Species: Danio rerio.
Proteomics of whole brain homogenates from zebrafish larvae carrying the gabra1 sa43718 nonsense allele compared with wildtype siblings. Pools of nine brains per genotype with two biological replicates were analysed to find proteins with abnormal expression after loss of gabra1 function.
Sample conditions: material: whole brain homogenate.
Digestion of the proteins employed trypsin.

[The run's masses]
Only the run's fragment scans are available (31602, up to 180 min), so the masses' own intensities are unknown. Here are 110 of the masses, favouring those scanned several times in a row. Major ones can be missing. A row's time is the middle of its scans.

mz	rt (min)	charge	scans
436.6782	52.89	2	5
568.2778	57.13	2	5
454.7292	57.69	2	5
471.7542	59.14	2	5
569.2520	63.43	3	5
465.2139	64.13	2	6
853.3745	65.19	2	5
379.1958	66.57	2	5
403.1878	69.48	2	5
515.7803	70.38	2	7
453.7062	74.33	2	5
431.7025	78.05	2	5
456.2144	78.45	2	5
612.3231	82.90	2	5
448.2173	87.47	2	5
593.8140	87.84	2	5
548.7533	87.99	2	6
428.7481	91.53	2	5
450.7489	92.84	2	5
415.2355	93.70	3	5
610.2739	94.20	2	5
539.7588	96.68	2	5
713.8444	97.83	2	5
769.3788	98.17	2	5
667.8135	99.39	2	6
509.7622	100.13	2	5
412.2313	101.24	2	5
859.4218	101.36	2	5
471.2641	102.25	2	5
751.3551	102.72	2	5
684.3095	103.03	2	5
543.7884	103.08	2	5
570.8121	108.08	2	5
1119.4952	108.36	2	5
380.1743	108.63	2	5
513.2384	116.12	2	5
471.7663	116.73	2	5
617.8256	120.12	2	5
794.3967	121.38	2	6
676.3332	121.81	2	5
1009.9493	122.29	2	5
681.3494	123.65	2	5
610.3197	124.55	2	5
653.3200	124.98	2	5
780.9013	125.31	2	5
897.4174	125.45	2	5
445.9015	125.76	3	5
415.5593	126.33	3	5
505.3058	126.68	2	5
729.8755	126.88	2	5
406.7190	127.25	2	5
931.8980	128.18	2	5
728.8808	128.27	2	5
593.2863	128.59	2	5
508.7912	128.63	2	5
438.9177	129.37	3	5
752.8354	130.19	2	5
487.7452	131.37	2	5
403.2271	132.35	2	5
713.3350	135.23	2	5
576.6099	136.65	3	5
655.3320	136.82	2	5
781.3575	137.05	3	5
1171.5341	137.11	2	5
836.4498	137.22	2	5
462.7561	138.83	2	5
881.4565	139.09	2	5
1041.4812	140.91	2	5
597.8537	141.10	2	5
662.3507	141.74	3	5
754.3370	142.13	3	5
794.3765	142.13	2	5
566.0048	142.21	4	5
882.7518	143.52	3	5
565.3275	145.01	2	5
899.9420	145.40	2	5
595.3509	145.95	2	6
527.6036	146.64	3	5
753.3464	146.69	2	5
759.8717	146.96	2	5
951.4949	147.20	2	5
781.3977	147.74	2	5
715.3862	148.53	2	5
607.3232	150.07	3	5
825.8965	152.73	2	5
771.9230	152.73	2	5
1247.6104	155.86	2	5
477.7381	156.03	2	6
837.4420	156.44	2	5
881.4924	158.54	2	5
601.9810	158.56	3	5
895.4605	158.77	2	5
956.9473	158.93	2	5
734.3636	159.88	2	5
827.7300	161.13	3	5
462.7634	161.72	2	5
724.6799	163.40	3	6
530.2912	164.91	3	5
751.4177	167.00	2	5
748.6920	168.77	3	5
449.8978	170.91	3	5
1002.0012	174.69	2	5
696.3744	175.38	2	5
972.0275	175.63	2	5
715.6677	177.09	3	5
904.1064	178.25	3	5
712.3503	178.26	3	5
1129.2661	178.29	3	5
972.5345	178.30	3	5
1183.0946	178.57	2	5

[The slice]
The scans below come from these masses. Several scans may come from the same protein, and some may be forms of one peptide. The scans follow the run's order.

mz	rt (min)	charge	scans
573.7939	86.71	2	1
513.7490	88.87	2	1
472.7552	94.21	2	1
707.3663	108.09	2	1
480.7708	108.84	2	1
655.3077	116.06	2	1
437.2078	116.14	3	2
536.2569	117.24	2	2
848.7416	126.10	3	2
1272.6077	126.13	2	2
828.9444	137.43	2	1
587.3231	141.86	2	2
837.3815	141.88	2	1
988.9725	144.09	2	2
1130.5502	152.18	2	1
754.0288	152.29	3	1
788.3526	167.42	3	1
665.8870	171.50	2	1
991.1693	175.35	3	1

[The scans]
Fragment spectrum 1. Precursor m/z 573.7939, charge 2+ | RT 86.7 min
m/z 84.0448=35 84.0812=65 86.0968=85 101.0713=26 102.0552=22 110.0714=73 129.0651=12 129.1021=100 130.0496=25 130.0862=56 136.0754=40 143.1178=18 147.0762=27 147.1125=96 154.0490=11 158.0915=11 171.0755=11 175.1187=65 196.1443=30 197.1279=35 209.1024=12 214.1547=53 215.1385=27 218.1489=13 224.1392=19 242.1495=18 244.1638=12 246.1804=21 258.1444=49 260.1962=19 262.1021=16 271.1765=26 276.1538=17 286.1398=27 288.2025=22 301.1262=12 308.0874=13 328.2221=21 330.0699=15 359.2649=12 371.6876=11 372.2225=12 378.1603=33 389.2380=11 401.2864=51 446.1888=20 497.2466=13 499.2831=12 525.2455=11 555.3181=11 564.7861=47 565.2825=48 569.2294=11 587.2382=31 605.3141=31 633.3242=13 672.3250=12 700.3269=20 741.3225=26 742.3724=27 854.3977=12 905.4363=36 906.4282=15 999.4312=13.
Proposed peptide: QIYHSELEK - near certain, 99%
Labelled peaks:
147.1125  y1
276.1538  y2
389.2380  y3
605.3141  y5
742.3724  y6
371.6876  y6 2+
905.4363  y7
242.1495  b2
129.1021  y1-H2O
130.0862  y1-NH3
258.1444  y2-H2O
224.1392  b2-H2O
525.2455  b4-NH3
741.3225  b6-NH3
854.3977  b7-NH3
101.0713  a1
214.1547  a2
564.7861  prec-H2O 2+
565.2825  prec-NH3 2+
301.1262  internal-YH
84.0448  imm E-H2O
84.0812  imm K-NH3
86.0968  imm L/I
102.0552  imm E
110.0714  imm H
136.0754  imm Y

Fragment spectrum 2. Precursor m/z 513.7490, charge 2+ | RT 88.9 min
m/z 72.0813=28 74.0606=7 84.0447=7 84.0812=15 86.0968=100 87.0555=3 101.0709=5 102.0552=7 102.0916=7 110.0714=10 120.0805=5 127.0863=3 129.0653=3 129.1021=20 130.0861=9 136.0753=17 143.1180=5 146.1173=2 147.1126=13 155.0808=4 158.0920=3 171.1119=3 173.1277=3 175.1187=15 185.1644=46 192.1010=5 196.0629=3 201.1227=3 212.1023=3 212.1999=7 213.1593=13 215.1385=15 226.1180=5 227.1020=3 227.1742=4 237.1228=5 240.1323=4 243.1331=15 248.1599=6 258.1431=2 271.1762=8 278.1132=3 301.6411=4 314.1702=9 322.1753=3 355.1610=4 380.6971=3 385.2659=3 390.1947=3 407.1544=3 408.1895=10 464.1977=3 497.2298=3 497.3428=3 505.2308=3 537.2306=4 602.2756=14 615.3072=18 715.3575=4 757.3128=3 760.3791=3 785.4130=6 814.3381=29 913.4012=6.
Proposed peptide: IVGGYEC[+57.0215]TK - near certain, 99%
Labelled peaks:
147.1126  y1
248.1599  y2
408.1895  y3
537.2306  y4
757.3128  y6
814.3381  y7
913.4012  y8
213.1593  b2
129.1021  y1-H2O
130.0861  y1-NH3
185.1644  a2
505.2308  prec-NH3 2+
278.1132  internal-GGY
407.1544  internal-GGYE
72.0813  imm V
74.0606  imm T
84.0447  imm E-H2O
84.0812  imm K-NH3
86.0968  imm L/I
102.0552  imm E
136.0753  imm Y

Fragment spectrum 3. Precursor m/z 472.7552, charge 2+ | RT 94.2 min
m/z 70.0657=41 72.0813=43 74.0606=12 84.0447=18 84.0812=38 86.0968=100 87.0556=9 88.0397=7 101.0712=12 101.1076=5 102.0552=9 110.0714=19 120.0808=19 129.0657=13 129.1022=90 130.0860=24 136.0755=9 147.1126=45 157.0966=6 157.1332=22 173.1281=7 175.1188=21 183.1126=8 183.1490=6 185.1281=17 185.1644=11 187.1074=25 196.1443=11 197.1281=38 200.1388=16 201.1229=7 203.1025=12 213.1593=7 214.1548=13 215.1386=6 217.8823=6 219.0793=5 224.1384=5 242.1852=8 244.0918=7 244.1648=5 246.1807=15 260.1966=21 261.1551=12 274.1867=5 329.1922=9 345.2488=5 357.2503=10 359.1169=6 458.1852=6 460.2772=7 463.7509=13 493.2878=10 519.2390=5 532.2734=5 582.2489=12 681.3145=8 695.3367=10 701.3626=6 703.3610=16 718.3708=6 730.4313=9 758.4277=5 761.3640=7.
Proposed peptide: QINEDVVK - near certain, 99%
Labelled peaks:
147.1126  y1
246.1807  y2
345.2488  y3
460.2772  y4
703.3610  y6
129.1022  y1-H2O
130.0860  y1-NH3
224.1384  b2-H2O
582.2489  b5-H2O
681.3145  b6-H2O
101.0712  a1
214.1548  a2
463.7509  prec-H2O 2+
359.1169  internal-NED
458.1852  internal-NEDV
72.0813  imm V
84.0447  imm E-H2O
84.0812  imm K-NH3
86.0968  imm L/I
87.0556  imm N
88.0397  imm D
101.1076  imm K
102.0552  imm E

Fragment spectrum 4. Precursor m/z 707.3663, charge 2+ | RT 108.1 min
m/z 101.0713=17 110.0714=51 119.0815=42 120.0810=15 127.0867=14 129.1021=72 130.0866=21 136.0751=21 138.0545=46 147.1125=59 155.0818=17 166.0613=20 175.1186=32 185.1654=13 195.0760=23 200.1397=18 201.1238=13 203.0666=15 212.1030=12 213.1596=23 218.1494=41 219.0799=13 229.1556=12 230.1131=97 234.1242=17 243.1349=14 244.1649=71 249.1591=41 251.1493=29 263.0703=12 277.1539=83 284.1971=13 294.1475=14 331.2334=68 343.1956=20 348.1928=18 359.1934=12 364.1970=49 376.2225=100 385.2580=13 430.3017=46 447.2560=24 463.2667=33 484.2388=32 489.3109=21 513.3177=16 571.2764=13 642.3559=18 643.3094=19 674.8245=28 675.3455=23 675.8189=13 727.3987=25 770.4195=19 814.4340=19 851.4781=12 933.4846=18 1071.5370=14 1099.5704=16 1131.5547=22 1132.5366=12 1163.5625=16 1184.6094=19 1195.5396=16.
Proposed peptide: TQLEQSPTAVDPK - near certain, 99%
Labelled peaks:
147.1125  y1
244.1649  y2
359.1934  y3
727.3987  y7
364.1970  y7 2+
814.4340  y8
1071.5370  y10
1184.6094  y11
230.1131  b2
343.1956  b3
129.1021  y1-H2O
130.0866  y1-NH3
212.1030  b2-H2O
484.2388  internal-PTAVD
101.0713  imm Q

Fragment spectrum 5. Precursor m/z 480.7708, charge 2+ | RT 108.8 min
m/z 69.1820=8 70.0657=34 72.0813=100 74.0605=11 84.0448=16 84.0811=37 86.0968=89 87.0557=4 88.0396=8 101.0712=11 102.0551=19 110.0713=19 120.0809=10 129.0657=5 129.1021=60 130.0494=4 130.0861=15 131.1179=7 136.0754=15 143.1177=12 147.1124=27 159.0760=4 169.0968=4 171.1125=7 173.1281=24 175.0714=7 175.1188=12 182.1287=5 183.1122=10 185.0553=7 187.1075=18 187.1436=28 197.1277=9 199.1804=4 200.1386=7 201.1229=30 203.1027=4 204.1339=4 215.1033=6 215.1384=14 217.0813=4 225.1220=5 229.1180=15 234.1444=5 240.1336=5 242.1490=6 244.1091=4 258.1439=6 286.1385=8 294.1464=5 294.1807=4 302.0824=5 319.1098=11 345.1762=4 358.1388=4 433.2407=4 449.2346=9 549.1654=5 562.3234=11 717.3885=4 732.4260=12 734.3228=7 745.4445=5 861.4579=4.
Proposed peptide: VEGILGSTGK - near certain, 99%
Labelled peaks:
147.1124  y1
204.1339  y2
449.2346  y5
225.1220  y5 2+
562.3234  y6
732.4260  y8
861.4579  y9
229.1180  b2
286.1385  b3
129.1021  y1-H2O
130.0861  y1-NH3
187.1075  y2-NH3
201.1229  a2
258.1439  a3
143.1177  internal-GI-CO
159.0760  internal-TG
171.1125  internal-GI
72.0813  imm V
74.0605  imm T
84.0448  imm E-H2O
84.0811  imm K-NH3
86.0968  imm L/I
102.0551  imm E

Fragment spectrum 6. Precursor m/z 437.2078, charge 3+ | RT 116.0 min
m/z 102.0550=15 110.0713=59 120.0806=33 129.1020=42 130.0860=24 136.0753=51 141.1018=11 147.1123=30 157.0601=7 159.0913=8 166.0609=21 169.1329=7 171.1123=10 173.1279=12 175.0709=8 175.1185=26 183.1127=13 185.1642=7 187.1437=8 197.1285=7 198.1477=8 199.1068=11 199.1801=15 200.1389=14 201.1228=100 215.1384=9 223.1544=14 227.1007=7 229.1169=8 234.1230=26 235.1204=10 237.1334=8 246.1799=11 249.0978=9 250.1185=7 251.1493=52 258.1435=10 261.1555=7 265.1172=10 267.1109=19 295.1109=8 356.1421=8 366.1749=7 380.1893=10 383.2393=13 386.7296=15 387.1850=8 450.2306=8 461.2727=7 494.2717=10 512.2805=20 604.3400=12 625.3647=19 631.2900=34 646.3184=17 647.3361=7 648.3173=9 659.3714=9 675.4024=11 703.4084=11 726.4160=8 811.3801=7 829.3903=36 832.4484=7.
Proposed peptide: M[+15.9949]FDSSTLEHVK - near certain, 99%
Labelled peaks:
147.1123  y1
246.1799  y2
383.2393  y3
512.2805  y4
625.3647  y5
726.4160  y6
295.1109  b2
129.1020  y1-H2O
130.0860  y1-NH3
494.2717  y4-H2O
366.1749  internal-EHV
380.1893  internal-LEH
102.0550  imm E
110.0713  imm H
120.0806  imm F

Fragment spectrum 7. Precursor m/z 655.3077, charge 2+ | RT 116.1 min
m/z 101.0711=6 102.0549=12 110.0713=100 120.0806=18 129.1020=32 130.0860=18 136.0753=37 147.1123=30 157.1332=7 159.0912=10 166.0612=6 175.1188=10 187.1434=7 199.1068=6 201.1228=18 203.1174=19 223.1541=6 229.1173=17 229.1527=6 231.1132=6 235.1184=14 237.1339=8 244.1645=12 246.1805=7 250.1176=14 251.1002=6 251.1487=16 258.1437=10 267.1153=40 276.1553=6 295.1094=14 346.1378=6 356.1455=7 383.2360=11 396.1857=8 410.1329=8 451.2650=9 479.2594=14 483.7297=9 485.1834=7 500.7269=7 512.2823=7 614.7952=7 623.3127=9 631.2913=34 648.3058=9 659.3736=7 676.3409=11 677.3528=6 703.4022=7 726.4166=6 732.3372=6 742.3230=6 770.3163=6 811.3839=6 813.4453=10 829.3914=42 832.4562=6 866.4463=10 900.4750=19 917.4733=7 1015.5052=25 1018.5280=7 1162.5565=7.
The same neutral mass as scan 6, in a different charge state and at about the same time. Recurring here: scan 6's b2, y1, y2, y3, y4 and y6.
Proposed peptide: M[+15.9949]FDSSTLEHVK - near certain, 99%
Labelled peaks:
147.1123  y1
246.1805  y2
383.2360  y3
512.2823  y4
726.4166  y6
813.4453  y7
900.4750  y8
1015.5052  y9
1162.5565  y10
295.1094  b2
410.1329  b3
129.1020  y1-H2O
130.0860  y1-NH3
229.1527  y2-NH3
231.1132  b2-CH4SO
346.1378  b3-CH4SO
267.1153  a2
102.0549  imm E
110.0713  imm H
120.0806  imm F
Probably mixed in: DLLHPTPEEEK/2 at m/z 654.33, with b2 229.1173, y2 276.1553, b4 479.2594, y5 631.2913, y6 732.3372, y7 829.3914

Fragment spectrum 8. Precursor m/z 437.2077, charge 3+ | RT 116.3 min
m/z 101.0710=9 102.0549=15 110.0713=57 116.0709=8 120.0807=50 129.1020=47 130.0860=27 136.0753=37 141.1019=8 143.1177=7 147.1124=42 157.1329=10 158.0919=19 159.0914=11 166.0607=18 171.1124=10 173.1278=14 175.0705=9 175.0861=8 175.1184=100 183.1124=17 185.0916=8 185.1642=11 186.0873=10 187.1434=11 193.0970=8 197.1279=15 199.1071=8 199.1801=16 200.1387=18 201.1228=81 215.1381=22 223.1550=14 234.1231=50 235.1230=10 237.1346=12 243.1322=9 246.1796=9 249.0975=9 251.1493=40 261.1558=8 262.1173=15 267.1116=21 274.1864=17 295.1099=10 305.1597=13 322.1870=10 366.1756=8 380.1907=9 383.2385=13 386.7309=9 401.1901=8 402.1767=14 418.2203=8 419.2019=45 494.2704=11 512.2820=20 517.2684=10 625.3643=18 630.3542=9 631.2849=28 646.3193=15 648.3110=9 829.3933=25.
Same precursor as scan 6 and at about the same time. Recurring here: scan 6's b2, y1, y2, y3, y4 and y5.
Proposed peptide: M[+15.9949]FDSSTLEHVK - near certain, 99%
Labelled peaks:
147.1124  y1
246.1796  y2
383.2385  y3
512.2820  y4
625.3643  y5
295.1099  b2
129.1020  y1-H2O
130.0860  y1-NH3
494.2704  y4-H2O
267.1116  a2
366.1756  internal-EHV
380.1907  internal-LEH
102.0549  imm E
110.0713  imm H
120.0807  imm F

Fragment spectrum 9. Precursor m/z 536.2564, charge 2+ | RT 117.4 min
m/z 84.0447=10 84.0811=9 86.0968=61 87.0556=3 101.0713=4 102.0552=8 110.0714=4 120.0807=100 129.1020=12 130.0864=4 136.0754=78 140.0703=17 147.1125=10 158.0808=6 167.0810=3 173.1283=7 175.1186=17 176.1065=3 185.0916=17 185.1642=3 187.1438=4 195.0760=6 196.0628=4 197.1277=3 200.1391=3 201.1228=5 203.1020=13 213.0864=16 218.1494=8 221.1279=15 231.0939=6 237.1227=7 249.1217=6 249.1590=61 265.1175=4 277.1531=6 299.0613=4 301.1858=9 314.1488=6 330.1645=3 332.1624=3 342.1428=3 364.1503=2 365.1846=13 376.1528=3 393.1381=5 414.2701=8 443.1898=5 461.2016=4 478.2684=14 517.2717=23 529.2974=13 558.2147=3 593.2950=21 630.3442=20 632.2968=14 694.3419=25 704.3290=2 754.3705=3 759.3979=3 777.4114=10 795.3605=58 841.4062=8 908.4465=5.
Proposed peptide: ETFTDIM[+15.9949]AK - near certain, 99%
Labelled peaks:
147.1125  y1
218.1494  y2
365.1846  y3
478.2684  y4
593.2950  y5
694.3419  y6
841.4062  y7
231.0939  b2
129.1020  y1-H2O
130.0864  y1-NH3
200.1391  y2-H2O
201.1228  y2-NH3
301.1858  y3-CH4SO
414.2701  y4-CH4SO
529.2974  y5-CH4SO
630.3442  y6-CH4SO
777.4114  y7-CH4SO
213.0864  b2-H2O
461.2016  b4-H2O
102.0552  a1
203.1020  a2
330.1645  internal-TDI
332.1624  internal-IM[+15.9949]A
364.1503  internal-FTD
376.1528  internal-DIM[+15.9949]
84.0447  imm E-H2O
84.0811  imm K-NH3
86.0968  imm L/I
120.0807  imm F

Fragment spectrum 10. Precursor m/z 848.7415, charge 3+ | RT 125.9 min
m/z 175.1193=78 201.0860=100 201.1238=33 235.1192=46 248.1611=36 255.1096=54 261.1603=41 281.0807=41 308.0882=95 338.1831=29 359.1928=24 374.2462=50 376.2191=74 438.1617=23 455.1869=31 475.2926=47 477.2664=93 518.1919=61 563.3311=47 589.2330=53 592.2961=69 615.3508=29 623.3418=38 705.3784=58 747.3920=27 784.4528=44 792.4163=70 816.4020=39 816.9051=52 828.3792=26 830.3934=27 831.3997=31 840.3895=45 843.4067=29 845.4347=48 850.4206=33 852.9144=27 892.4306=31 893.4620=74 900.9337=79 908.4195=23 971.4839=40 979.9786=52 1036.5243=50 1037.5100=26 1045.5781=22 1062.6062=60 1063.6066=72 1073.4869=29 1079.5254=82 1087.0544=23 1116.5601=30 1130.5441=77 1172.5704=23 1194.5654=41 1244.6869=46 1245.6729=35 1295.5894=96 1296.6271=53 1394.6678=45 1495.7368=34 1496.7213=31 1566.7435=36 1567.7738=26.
Proposed peptide: AENGTISAPHATVTDGETSLDTQTK - near certain, 99%
Labelled peaks:
248.1611  y2
376.2191  y3
477.2664  y4
592.2961  y5
705.3784  y6
792.4163  y7
893.4620  y8
1079.5254  y10
1194.5654  y11
1295.5894  y12
1394.6678  y13
1495.7368  y14
1566.7435  y15
900.9337  y17 2+
979.9786  y19 2+
1036.5243  y20 2+
1087.0544  y21 2+
1172.5704  y23 2+
201.0860  b2
359.1928  y3-NH3
843.4067  y16-H2O 2+
892.4306  y17-NH3 2+
455.1869  b5-H2O
201.1238  internal-IS
235.1192  internal-PH

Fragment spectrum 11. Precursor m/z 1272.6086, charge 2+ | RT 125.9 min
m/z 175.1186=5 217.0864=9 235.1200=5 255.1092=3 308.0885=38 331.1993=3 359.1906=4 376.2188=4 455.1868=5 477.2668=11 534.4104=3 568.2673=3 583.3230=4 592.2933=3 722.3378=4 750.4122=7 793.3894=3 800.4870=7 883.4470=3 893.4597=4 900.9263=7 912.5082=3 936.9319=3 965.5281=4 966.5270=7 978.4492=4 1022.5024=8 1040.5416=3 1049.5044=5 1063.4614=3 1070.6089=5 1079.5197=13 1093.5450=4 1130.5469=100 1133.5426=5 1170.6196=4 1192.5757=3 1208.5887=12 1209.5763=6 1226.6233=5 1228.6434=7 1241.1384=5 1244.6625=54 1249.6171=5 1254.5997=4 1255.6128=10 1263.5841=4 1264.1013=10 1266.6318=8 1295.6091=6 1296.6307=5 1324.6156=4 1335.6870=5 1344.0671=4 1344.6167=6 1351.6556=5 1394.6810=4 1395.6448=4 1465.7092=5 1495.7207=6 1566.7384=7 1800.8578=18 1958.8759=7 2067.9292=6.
The same neutral mass as scan 10, at another charge and at about the same time. Recurring here: that scan's y5, y8, y10, y12, y13, y14, y15 and y17 2+.
Proposed peptide: AENGTISAPHATVTDGETSLDTQTK - very likely, 90%
Labelled peaks:
376.2188  y3
477.2668  y4
592.2933  y5
893.4597  y8
1022.5024  y9
1079.5197  y10
1295.6091  y12
1394.6810  y13
1495.7207  y14
1566.7384  y15
1800.8578  y17
900.9263  y17 2+
978.4492  b10
1049.5044  b11
1249.6171  b13
1465.7092  b15
2067.9292  b21
359.1906  y3-NH3
455.1868  b5-H2O
568.2673  b6-H2O
1133.5426  b12-NH3
1263.5841  prec-H2O 2+
1264.1013  prec-NH3 2+

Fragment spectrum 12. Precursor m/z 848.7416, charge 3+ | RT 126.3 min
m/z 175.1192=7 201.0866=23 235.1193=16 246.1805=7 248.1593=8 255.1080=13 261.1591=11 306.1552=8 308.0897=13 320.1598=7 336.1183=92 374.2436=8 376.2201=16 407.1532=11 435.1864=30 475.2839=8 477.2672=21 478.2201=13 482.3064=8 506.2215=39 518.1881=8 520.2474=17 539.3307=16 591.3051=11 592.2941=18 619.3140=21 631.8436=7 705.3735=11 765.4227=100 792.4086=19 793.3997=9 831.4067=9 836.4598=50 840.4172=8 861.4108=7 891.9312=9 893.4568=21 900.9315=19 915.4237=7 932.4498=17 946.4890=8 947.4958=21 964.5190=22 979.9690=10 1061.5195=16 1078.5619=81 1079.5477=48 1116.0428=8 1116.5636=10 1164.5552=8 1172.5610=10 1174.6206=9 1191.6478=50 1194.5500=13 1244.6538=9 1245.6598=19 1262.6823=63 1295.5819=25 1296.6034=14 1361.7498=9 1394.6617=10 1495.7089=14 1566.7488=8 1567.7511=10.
The same precursor as scan 10 and at about the same time. Recurring here: that scan's y11, y12, y13, y14, y15, y17 2+, y19 2+ and y23 2+.
Proposed peptide: AENGTISAPHATVTDGETSLDTQTK - near certain, 99%
Labelled peaks:
248.1593  y2
376.2201  y3
477.2672  y4
592.2941  y5
705.3735  y6
792.4086  y7
893.4568  y8
1194.5500  y11
1295.5819  y12
1394.6617  y13
1495.7089  y14
1566.7488  y15
900.9315  y17 2+
979.9690  y19 2+
1172.5610  y23 2+
201.0866  b2
1061.5195  y10-H2O
891.9312  y17-H2O 2+
306.1552  internal-APH
1567.7511  y15 iso1
Probably mixed in: DGYVALNQAPEGHVVK/2 at m/z 848.94, with y2 246.1805, b3 336.1183, b4 435.1864, y4 482.3064, b5 506.2215, y5 539.3307, y7 765.4227, y8 836.4598, b8 861.4108, b9 932.4498, y9 964.5190, y10 1078.5619, y11 1191.6478, y12 1262.6823, y13 1361.7498

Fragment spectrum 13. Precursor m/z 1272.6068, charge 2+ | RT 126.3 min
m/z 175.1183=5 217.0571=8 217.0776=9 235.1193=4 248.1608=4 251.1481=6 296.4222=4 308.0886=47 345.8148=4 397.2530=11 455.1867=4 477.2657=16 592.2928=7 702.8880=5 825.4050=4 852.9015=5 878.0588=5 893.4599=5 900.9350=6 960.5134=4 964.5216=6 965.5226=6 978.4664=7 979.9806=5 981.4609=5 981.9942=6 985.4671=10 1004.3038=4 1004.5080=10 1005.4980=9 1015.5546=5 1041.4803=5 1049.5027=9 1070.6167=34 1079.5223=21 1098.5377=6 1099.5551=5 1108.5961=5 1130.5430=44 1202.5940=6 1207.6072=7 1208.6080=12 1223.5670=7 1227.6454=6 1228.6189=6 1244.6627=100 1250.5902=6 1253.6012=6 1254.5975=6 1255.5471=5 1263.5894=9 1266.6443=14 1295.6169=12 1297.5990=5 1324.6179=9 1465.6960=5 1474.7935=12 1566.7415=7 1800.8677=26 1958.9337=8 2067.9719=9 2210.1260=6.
Same precursor as scan 11 and at about the same time. Shared peaks include that scan's b15, y4, y5, y8, y10, y15, y17 and y17 2+.
Proposed peptide: AENGTISAPHATVTDGETSLDTQTK - very likely, 90%
Labelled peaks:
248.1608  y2
477.2657  y4
592.2928  y5
893.4599  y8
1079.5223  y10
1566.7415  y15
1800.8677  y17
900.9350  y17 2+
1958.9337  y19
978.4664  b10
1049.5027  b11
1465.6960  b15
455.1867  b5-H2O

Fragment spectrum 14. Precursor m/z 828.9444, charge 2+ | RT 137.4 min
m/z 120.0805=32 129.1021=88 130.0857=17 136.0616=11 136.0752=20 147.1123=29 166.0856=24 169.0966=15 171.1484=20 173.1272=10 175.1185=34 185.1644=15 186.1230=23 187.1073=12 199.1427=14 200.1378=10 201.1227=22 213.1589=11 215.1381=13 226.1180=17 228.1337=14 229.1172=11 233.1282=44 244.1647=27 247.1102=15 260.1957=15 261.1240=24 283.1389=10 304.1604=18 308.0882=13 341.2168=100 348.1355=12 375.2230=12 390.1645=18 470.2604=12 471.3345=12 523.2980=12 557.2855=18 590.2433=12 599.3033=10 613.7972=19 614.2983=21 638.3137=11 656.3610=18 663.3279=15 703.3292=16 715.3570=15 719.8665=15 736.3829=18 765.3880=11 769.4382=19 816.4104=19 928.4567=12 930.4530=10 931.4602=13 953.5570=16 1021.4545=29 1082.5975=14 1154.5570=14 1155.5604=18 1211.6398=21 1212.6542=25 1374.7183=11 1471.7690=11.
Proposed peptide: GKPYEEALLVSEPPK - near certain, 99%
Labelled peaks:
147.1123  y1
244.1647  y2
341.2168  y3
470.2604  y4
557.2855  y5
656.3610  y6
769.4382  y7
953.5570  y9
1082.5975  y10
1211.6398  y11
1374.7183  y12
1471.7690  y13
736.3829  y13 2+
186.1230  b2
129.1021  y1-H2O
130.0857  y1-NH3
169.0966  b2-NH3
390.1645  internal-PYE
590.2433  internal-PYEEA
703.3292  internal-PYEEAL
136.0752  imm Y

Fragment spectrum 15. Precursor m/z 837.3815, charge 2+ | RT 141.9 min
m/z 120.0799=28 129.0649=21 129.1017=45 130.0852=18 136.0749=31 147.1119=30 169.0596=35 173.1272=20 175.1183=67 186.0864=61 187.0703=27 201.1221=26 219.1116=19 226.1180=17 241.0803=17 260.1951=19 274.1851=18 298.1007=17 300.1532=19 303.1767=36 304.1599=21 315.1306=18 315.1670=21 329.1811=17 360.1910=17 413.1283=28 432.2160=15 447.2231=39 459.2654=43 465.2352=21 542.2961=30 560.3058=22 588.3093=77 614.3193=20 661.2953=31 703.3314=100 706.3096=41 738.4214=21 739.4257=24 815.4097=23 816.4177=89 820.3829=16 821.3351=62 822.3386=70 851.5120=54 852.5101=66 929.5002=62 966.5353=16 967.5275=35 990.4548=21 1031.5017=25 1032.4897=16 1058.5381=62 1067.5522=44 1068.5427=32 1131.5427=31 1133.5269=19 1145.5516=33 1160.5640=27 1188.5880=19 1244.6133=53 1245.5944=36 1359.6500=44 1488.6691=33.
Proposed peptide: GQEDGEELLDEGQVR - near certain, 99%
Labelled peaks:
175.1183  y1
274.1851  y2
459.2654  y4
588.3093  y5
703.3314  y6
816.4177  y7
929.5002  y8
1058.5381  y9
1244.6133  y11
1359.6500  y12
1488.6691  y13
186.0864  b2
315.1306  b3
169.0596  b2-NH3
298.1007  b3-NH3
413.1283  b4-NH3

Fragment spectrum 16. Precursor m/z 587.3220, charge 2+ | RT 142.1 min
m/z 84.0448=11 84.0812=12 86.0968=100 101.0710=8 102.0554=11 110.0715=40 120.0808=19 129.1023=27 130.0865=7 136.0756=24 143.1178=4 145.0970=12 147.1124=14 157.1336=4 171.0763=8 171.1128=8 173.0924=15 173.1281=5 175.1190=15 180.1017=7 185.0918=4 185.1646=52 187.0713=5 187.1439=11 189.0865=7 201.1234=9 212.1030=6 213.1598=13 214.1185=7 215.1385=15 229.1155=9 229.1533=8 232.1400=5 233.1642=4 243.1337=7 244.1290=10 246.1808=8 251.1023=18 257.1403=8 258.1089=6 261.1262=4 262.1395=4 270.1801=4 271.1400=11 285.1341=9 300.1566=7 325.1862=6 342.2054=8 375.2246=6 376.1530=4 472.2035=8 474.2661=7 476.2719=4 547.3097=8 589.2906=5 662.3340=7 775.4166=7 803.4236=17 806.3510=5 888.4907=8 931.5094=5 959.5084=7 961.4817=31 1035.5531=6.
Proposed peptide: VIGEIDATLDK - near certain, 99%
Labelled peaks:
147.1124  y1
262.1395  y2
375.2246  y3
476.2719  y4
547.3097  y5
662.3340  y6
775.4166  y7
961.4817  y9
213.1598  b2
270.1801  b3
129.1023  y1-H2O
130.0865  y1-NH3
244.1290  y2-H2O
185.1646  a2
300.1566  internal-IGE
84.0448  imm E-H2O
84.0812  imm K-NH3
86.0968  imm L/I
102.0554  imm E

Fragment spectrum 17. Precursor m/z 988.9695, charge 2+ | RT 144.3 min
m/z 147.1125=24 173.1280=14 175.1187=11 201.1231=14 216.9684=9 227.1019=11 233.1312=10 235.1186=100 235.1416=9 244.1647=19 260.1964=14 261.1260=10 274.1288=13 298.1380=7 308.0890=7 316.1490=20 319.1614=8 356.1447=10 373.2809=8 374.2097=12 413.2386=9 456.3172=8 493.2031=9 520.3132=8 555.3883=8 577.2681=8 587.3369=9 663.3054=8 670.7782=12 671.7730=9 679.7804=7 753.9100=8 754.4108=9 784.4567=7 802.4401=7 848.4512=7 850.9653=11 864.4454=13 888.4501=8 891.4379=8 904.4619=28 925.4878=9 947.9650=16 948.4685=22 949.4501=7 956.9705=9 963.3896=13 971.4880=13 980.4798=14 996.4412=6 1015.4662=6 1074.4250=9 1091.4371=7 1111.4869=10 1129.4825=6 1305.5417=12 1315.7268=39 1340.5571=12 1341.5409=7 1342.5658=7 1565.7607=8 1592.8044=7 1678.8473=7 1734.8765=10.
Proposed peptide: HPSYNSNTLDNDVM[+15.9949]LIK - very likely, 90%
Labelled peaks:
147.1125  y1
260.1964  y2
373.2809  y3
520.3132  y4
848.4512  y7
235.1186  b2
1129.4825  b10
679.7804  b12 2+
456.3172  y4-CH4SO
555.3883  y5-CH4SO
784.4567  y7-CH4SO
996.4412  b9-H2O
1111.4869  b10-H2O
1340.5571  b12-H2O
1341.5409  b12-NH3
670.7782  b12-H2O 2+
956.9705  prec-CH4SO 2+
374.2097  internal-M[+15.9949]LI

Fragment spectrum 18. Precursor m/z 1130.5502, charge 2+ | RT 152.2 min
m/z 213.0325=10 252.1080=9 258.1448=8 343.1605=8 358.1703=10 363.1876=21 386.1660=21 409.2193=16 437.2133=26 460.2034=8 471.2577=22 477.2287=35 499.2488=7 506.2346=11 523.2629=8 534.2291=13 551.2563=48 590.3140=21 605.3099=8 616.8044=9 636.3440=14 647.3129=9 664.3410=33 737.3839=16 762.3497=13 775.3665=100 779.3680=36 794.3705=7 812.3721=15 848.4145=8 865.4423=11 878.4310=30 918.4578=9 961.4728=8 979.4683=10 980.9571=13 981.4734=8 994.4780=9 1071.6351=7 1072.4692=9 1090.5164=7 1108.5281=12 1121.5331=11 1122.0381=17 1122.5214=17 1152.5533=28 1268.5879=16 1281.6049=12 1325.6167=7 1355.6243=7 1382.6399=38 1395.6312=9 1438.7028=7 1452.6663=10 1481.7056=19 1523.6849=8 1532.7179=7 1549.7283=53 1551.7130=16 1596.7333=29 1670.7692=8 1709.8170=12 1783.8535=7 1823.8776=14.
Proposed peptide: LGEHNIDVTEGTEQFINSEK - very likely, 90%
Labelled peaks:
363.1876  y3
477.2287  y4
590.3140  y5
737.3839  y6
865.4423  y7
994.4780  y8
1152.5533  y10
1281.6049  y11
1382.6399  y12
1481.7056  y13
1596.7333  y14
1709.8170  y15
1823.8776  y16
980.9571  y17 2+
437.2133  b4
551.2563  b5
664.3410  b6
779.3680  b7
878.4310  b8
979.4683  b9
1108.5281  b10
1395.6312  b13
1523.6849  b14
762.3497  b14 2+
1670.7692  b15
1783.8535  b16
258.1448  y2-H2O
460.2034  y4-NH3
848.4145  y7-NH3
534.2291  b5-NH3
647.3129  b6-NH3
961.4728  b9-H2O
1090.5164  b10-H2O
409.2193  a4
523.2629  a5
636.3440  a6
1121.5331  prec-H2O 2+
1122.0381  prec-NH3 2+
252.1080  internal-HN
343.1605  internal-NID

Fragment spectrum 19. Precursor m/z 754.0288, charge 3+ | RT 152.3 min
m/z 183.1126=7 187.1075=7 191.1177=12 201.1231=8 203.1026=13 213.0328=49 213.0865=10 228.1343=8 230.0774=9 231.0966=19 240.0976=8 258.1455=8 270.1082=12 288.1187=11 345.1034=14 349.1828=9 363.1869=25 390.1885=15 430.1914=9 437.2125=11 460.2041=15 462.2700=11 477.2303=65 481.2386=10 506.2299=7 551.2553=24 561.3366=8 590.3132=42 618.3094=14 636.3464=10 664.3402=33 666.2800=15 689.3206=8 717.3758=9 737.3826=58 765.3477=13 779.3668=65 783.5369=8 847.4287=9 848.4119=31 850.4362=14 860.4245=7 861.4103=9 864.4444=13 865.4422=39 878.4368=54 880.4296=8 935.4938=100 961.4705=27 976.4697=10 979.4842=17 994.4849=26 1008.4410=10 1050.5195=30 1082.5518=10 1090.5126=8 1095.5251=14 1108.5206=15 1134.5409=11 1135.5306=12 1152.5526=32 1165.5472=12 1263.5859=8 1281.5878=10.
The same neutral mass as scan 18, in a different charge state and at about the same time. Recurring here: scan 18's y3, y4, y5, y6, y7, y8, y10 and y11.
Proposed peptide: LGEHNIDVTEGTEQFINSEK - near certain, 99%
Labelled peaks:
363.1869  y3
477.2303  y4
590.3132  y5
737.3826  y6
865.4422  y7
994.4849  y8
1095.5251  y9
1152.5526  y10
1281.5878  y11
437.2125  b4
551.2553  b5
664.3402  b6
779.3668  b7
390.1885  b7 2+
878.4368  b8
979.4842  b9
1108.5206  b10
1165.5472  b11
258.1455  y2-H2O
460.2041  y4-NH3
847.4287  y7-H2O
848.4119  y7-NH3
976.4697  y8-H2O
1134.5409  y10-H2O
1135.5306  y10-NH3
1263.5859  y11-H2O
860.4245  b8-H2O
861.4103  b8-NH3
961.4705  b9-H2O
481.2386  b9-H2O 2+
1090.5126  b10-H2O
689.3206  b13-H2O 2+
636.3464  a6
850.4362  a8
183.1126  internal-VT-H2O
201.1231  internal-VT
203.1026  internal-TE-CO
213.0865  internal-TE-H2O
228.1343  internal-NI
231.0966  internal-TE
270.1082  internal-TEG-H2O
288.1187  internal-TEG
Probably mixed in: GGDDLDPNYVLSSR/2 at m/z 754.36, with b3 230.0774, b4 345.1034, y3 349.1828, y4 462.2700, y5 561.3366, y8 935.4938, y9 1050.5195

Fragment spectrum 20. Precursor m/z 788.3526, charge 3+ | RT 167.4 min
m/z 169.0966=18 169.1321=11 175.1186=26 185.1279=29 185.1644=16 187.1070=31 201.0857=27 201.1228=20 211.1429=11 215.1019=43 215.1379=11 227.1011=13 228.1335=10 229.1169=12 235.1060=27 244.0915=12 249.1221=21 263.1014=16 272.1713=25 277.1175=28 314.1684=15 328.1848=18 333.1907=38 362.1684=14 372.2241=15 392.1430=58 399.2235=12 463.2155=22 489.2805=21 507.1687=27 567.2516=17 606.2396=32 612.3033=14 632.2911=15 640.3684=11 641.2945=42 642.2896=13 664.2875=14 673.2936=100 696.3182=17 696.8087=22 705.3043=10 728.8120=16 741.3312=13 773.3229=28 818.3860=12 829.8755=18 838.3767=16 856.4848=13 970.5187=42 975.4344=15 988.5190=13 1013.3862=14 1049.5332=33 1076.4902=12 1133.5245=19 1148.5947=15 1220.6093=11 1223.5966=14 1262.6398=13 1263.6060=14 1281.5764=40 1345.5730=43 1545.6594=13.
Proposed peptide: VDFEDVIAEPDGTHSM[+15.9949]DGVWK - near certain, 99%
Labelled peaks:
333.1907  y2
489.2805  y4
838.3767  y7
975.4344  y8
1076.4902  y9
1133.5245  y10
567.2516  y10 2+
1345.5730  y12
673.2936  y12 2+
1545.6594  y14
773.3229  y14 2+
829.8755  y15 2+
215.1019  b2
362.1684  b3
606.2396  b5
705.3043  b6
818.3860  b7
1281.5764  y12-CH4SO
641.2945  y12-CH4SO 2+
664.2875  y12-H2O 2+
728.8120  y13-H2O 2+
741.3312  y14-CH4SO 2+
187.1070  a2
314.1684  internal-IAE
328.1848  internal-DVI
392.1430  internal-DFE
399.2235  internal-DVIA
507.1687  internal-DFED

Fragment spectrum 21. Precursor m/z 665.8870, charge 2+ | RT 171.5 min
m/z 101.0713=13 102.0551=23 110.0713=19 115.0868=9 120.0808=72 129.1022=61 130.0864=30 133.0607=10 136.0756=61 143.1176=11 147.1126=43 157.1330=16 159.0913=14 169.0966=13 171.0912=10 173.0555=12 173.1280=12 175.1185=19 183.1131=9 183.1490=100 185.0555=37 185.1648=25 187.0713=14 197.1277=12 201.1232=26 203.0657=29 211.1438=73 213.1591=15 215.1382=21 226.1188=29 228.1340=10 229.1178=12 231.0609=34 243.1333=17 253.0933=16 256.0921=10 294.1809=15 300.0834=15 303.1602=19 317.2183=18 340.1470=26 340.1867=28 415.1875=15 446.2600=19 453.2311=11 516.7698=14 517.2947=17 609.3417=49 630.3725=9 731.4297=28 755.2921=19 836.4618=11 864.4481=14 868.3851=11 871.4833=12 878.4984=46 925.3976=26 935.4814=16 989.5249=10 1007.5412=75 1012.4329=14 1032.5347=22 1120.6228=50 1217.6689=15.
Proposed peptide: IPLEFTLAEGLK - near certain, 99%
Labelled peaks:
147.1126  y1
317.2183  y3
446.2600  y4
517.2947  y5
731.4297  y7
878.4984  y8
1007.5412  y9
1120.6228  y10
1217.6689  y11
609.3417  y11 2+
211.1438  b2
129.1022  y1-H2O
130.0864  y1-NH3
989.5249  y9-H2O
183.1490  a2
187.0713  internal-EG
197.1277  internal-TL-H2O
215.1382  internal-TL
243.1333  internal-LE
340.1867  internal-PLE
102.0551  imm E
120.0808  imm F

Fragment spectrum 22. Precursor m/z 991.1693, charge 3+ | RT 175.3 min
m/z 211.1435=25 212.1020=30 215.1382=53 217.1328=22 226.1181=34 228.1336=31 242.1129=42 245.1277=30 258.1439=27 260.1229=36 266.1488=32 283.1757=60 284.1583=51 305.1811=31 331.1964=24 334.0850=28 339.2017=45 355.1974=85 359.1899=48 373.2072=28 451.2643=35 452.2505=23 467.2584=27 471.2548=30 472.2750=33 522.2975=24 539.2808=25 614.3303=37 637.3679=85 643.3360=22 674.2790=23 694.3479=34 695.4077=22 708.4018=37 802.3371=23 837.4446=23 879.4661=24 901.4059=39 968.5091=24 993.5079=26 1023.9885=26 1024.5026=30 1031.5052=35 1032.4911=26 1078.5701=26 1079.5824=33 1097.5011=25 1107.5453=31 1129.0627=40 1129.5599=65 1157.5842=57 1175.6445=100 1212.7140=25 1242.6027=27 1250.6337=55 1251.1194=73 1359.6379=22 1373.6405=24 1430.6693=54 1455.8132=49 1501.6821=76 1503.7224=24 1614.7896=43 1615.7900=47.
Proposed peptide: ITSAVWGPLGEFVIAGHENGEINQFSAK - near certain, 99%
Labelled peaks:
305.1811  y3
452.2505  y4
694.3479  y6
993.5079  y9
1107.5453  y10
1373.6405  y12
1430.6693  y13
1501.6821  y14
1614.7896  y15
1023.9885  y19 2+
1129.0627  y21 2+
1157.5842  y22 2+
1250.6337  y23 2+
215.1382  b2
373.2072  b4
472.2750  b5
284.1583  b3-H2O
355.1974  b4-H2O
242.1129  internal-TSA-H2O
258.1439  internal-SAV
260.1229  internal-TSA
359.1899  internal-TSAV
1129.5599  y21 2+ iso1
1615.7900  y15 iso1

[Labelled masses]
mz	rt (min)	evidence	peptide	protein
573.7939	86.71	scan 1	QIYHSELEK	a variant or close relative of pbx3b
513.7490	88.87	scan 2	IVGGYEC[+57.0215]TK	prss1
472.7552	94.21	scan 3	QINEDVVK	cav3
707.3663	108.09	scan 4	TQLEQSPTAVDPK	dmd
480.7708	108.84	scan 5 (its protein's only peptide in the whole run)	VEGILGSTGK	gm2a (rests on one peptide)
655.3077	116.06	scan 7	M[+15.9949]FDSSTLEHVK	eif3i
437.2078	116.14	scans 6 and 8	M[+15.9949]FDSSTLEHVK	eif3i
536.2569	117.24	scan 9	ETFTDIM[+15.9949]AK	prph2a
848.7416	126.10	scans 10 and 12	AENGTISAPHATVTDGETSLDTQTK	sart3
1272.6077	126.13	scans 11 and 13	AENGTISAPHATVTDGETSLDTQTK	sart3
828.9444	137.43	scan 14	GKPYEEALLVSEPPK	sart3
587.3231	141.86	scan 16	VIGEIDATLDK	dmd
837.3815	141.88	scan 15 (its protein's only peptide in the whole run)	GQEDGEELLDEGQVR	si:dkey-251i10.3 (rests on one peptide)
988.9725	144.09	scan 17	HPSYNSNTLDNDVM[+15.9949]LIK	prss1
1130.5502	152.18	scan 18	LGEHNIDVTEGTEQFINSEK	prss1
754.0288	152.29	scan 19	LGEHNIDVTEGTEQFINSEK	prss1
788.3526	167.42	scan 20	VDFEDVIAEPDGTHSM[+15.9949]DGVWK	cav3
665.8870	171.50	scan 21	IPLEFTLAEGLK	prph2a
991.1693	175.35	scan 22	ITSAVWGPLGEFVIAGHENGEINQFSAK	eif3i

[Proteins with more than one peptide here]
- Scans 2, 17, 18 and 19: 3 peptides of trypsin (prss1, Q561Z7). These scans cover residues 25-33, 74-93 and 97-113 of its 247 residues.
- Scans 3 and 20: 2 peptides of Caveolin (cav3, Q6YLH7). These scans cover residues 30-58 of its 150 residues.
- Scans 4 and 16: 2 peptides of Dystrophin (dmd, A0A0R4IXX0). These scans cover residues 1459-1469 and 2301-2313 of its 3609 residues.
- Scans 6, 7, 8 and 22: 2 peptides of Eukaryotic translation initiation factor 3 subunit I (eif3i, Q7ZV55). These scans cover residues 149-176 and 214-224 of its 325 residues.
- Scans 9 and 21: 2 peptides of Peripherin-2 (prph2a, Q66HW7). These scans cover residues 124-135 and 314-322 of its 345 residues.
- Scans 10, 11, 12, 13 and 14: 2 peptides of Spliceosome associated factor 3, U4/U6 recycling protein (sart3, B3DJT0). These scans cover residues 275-289 and 913-937 of its 951 residues.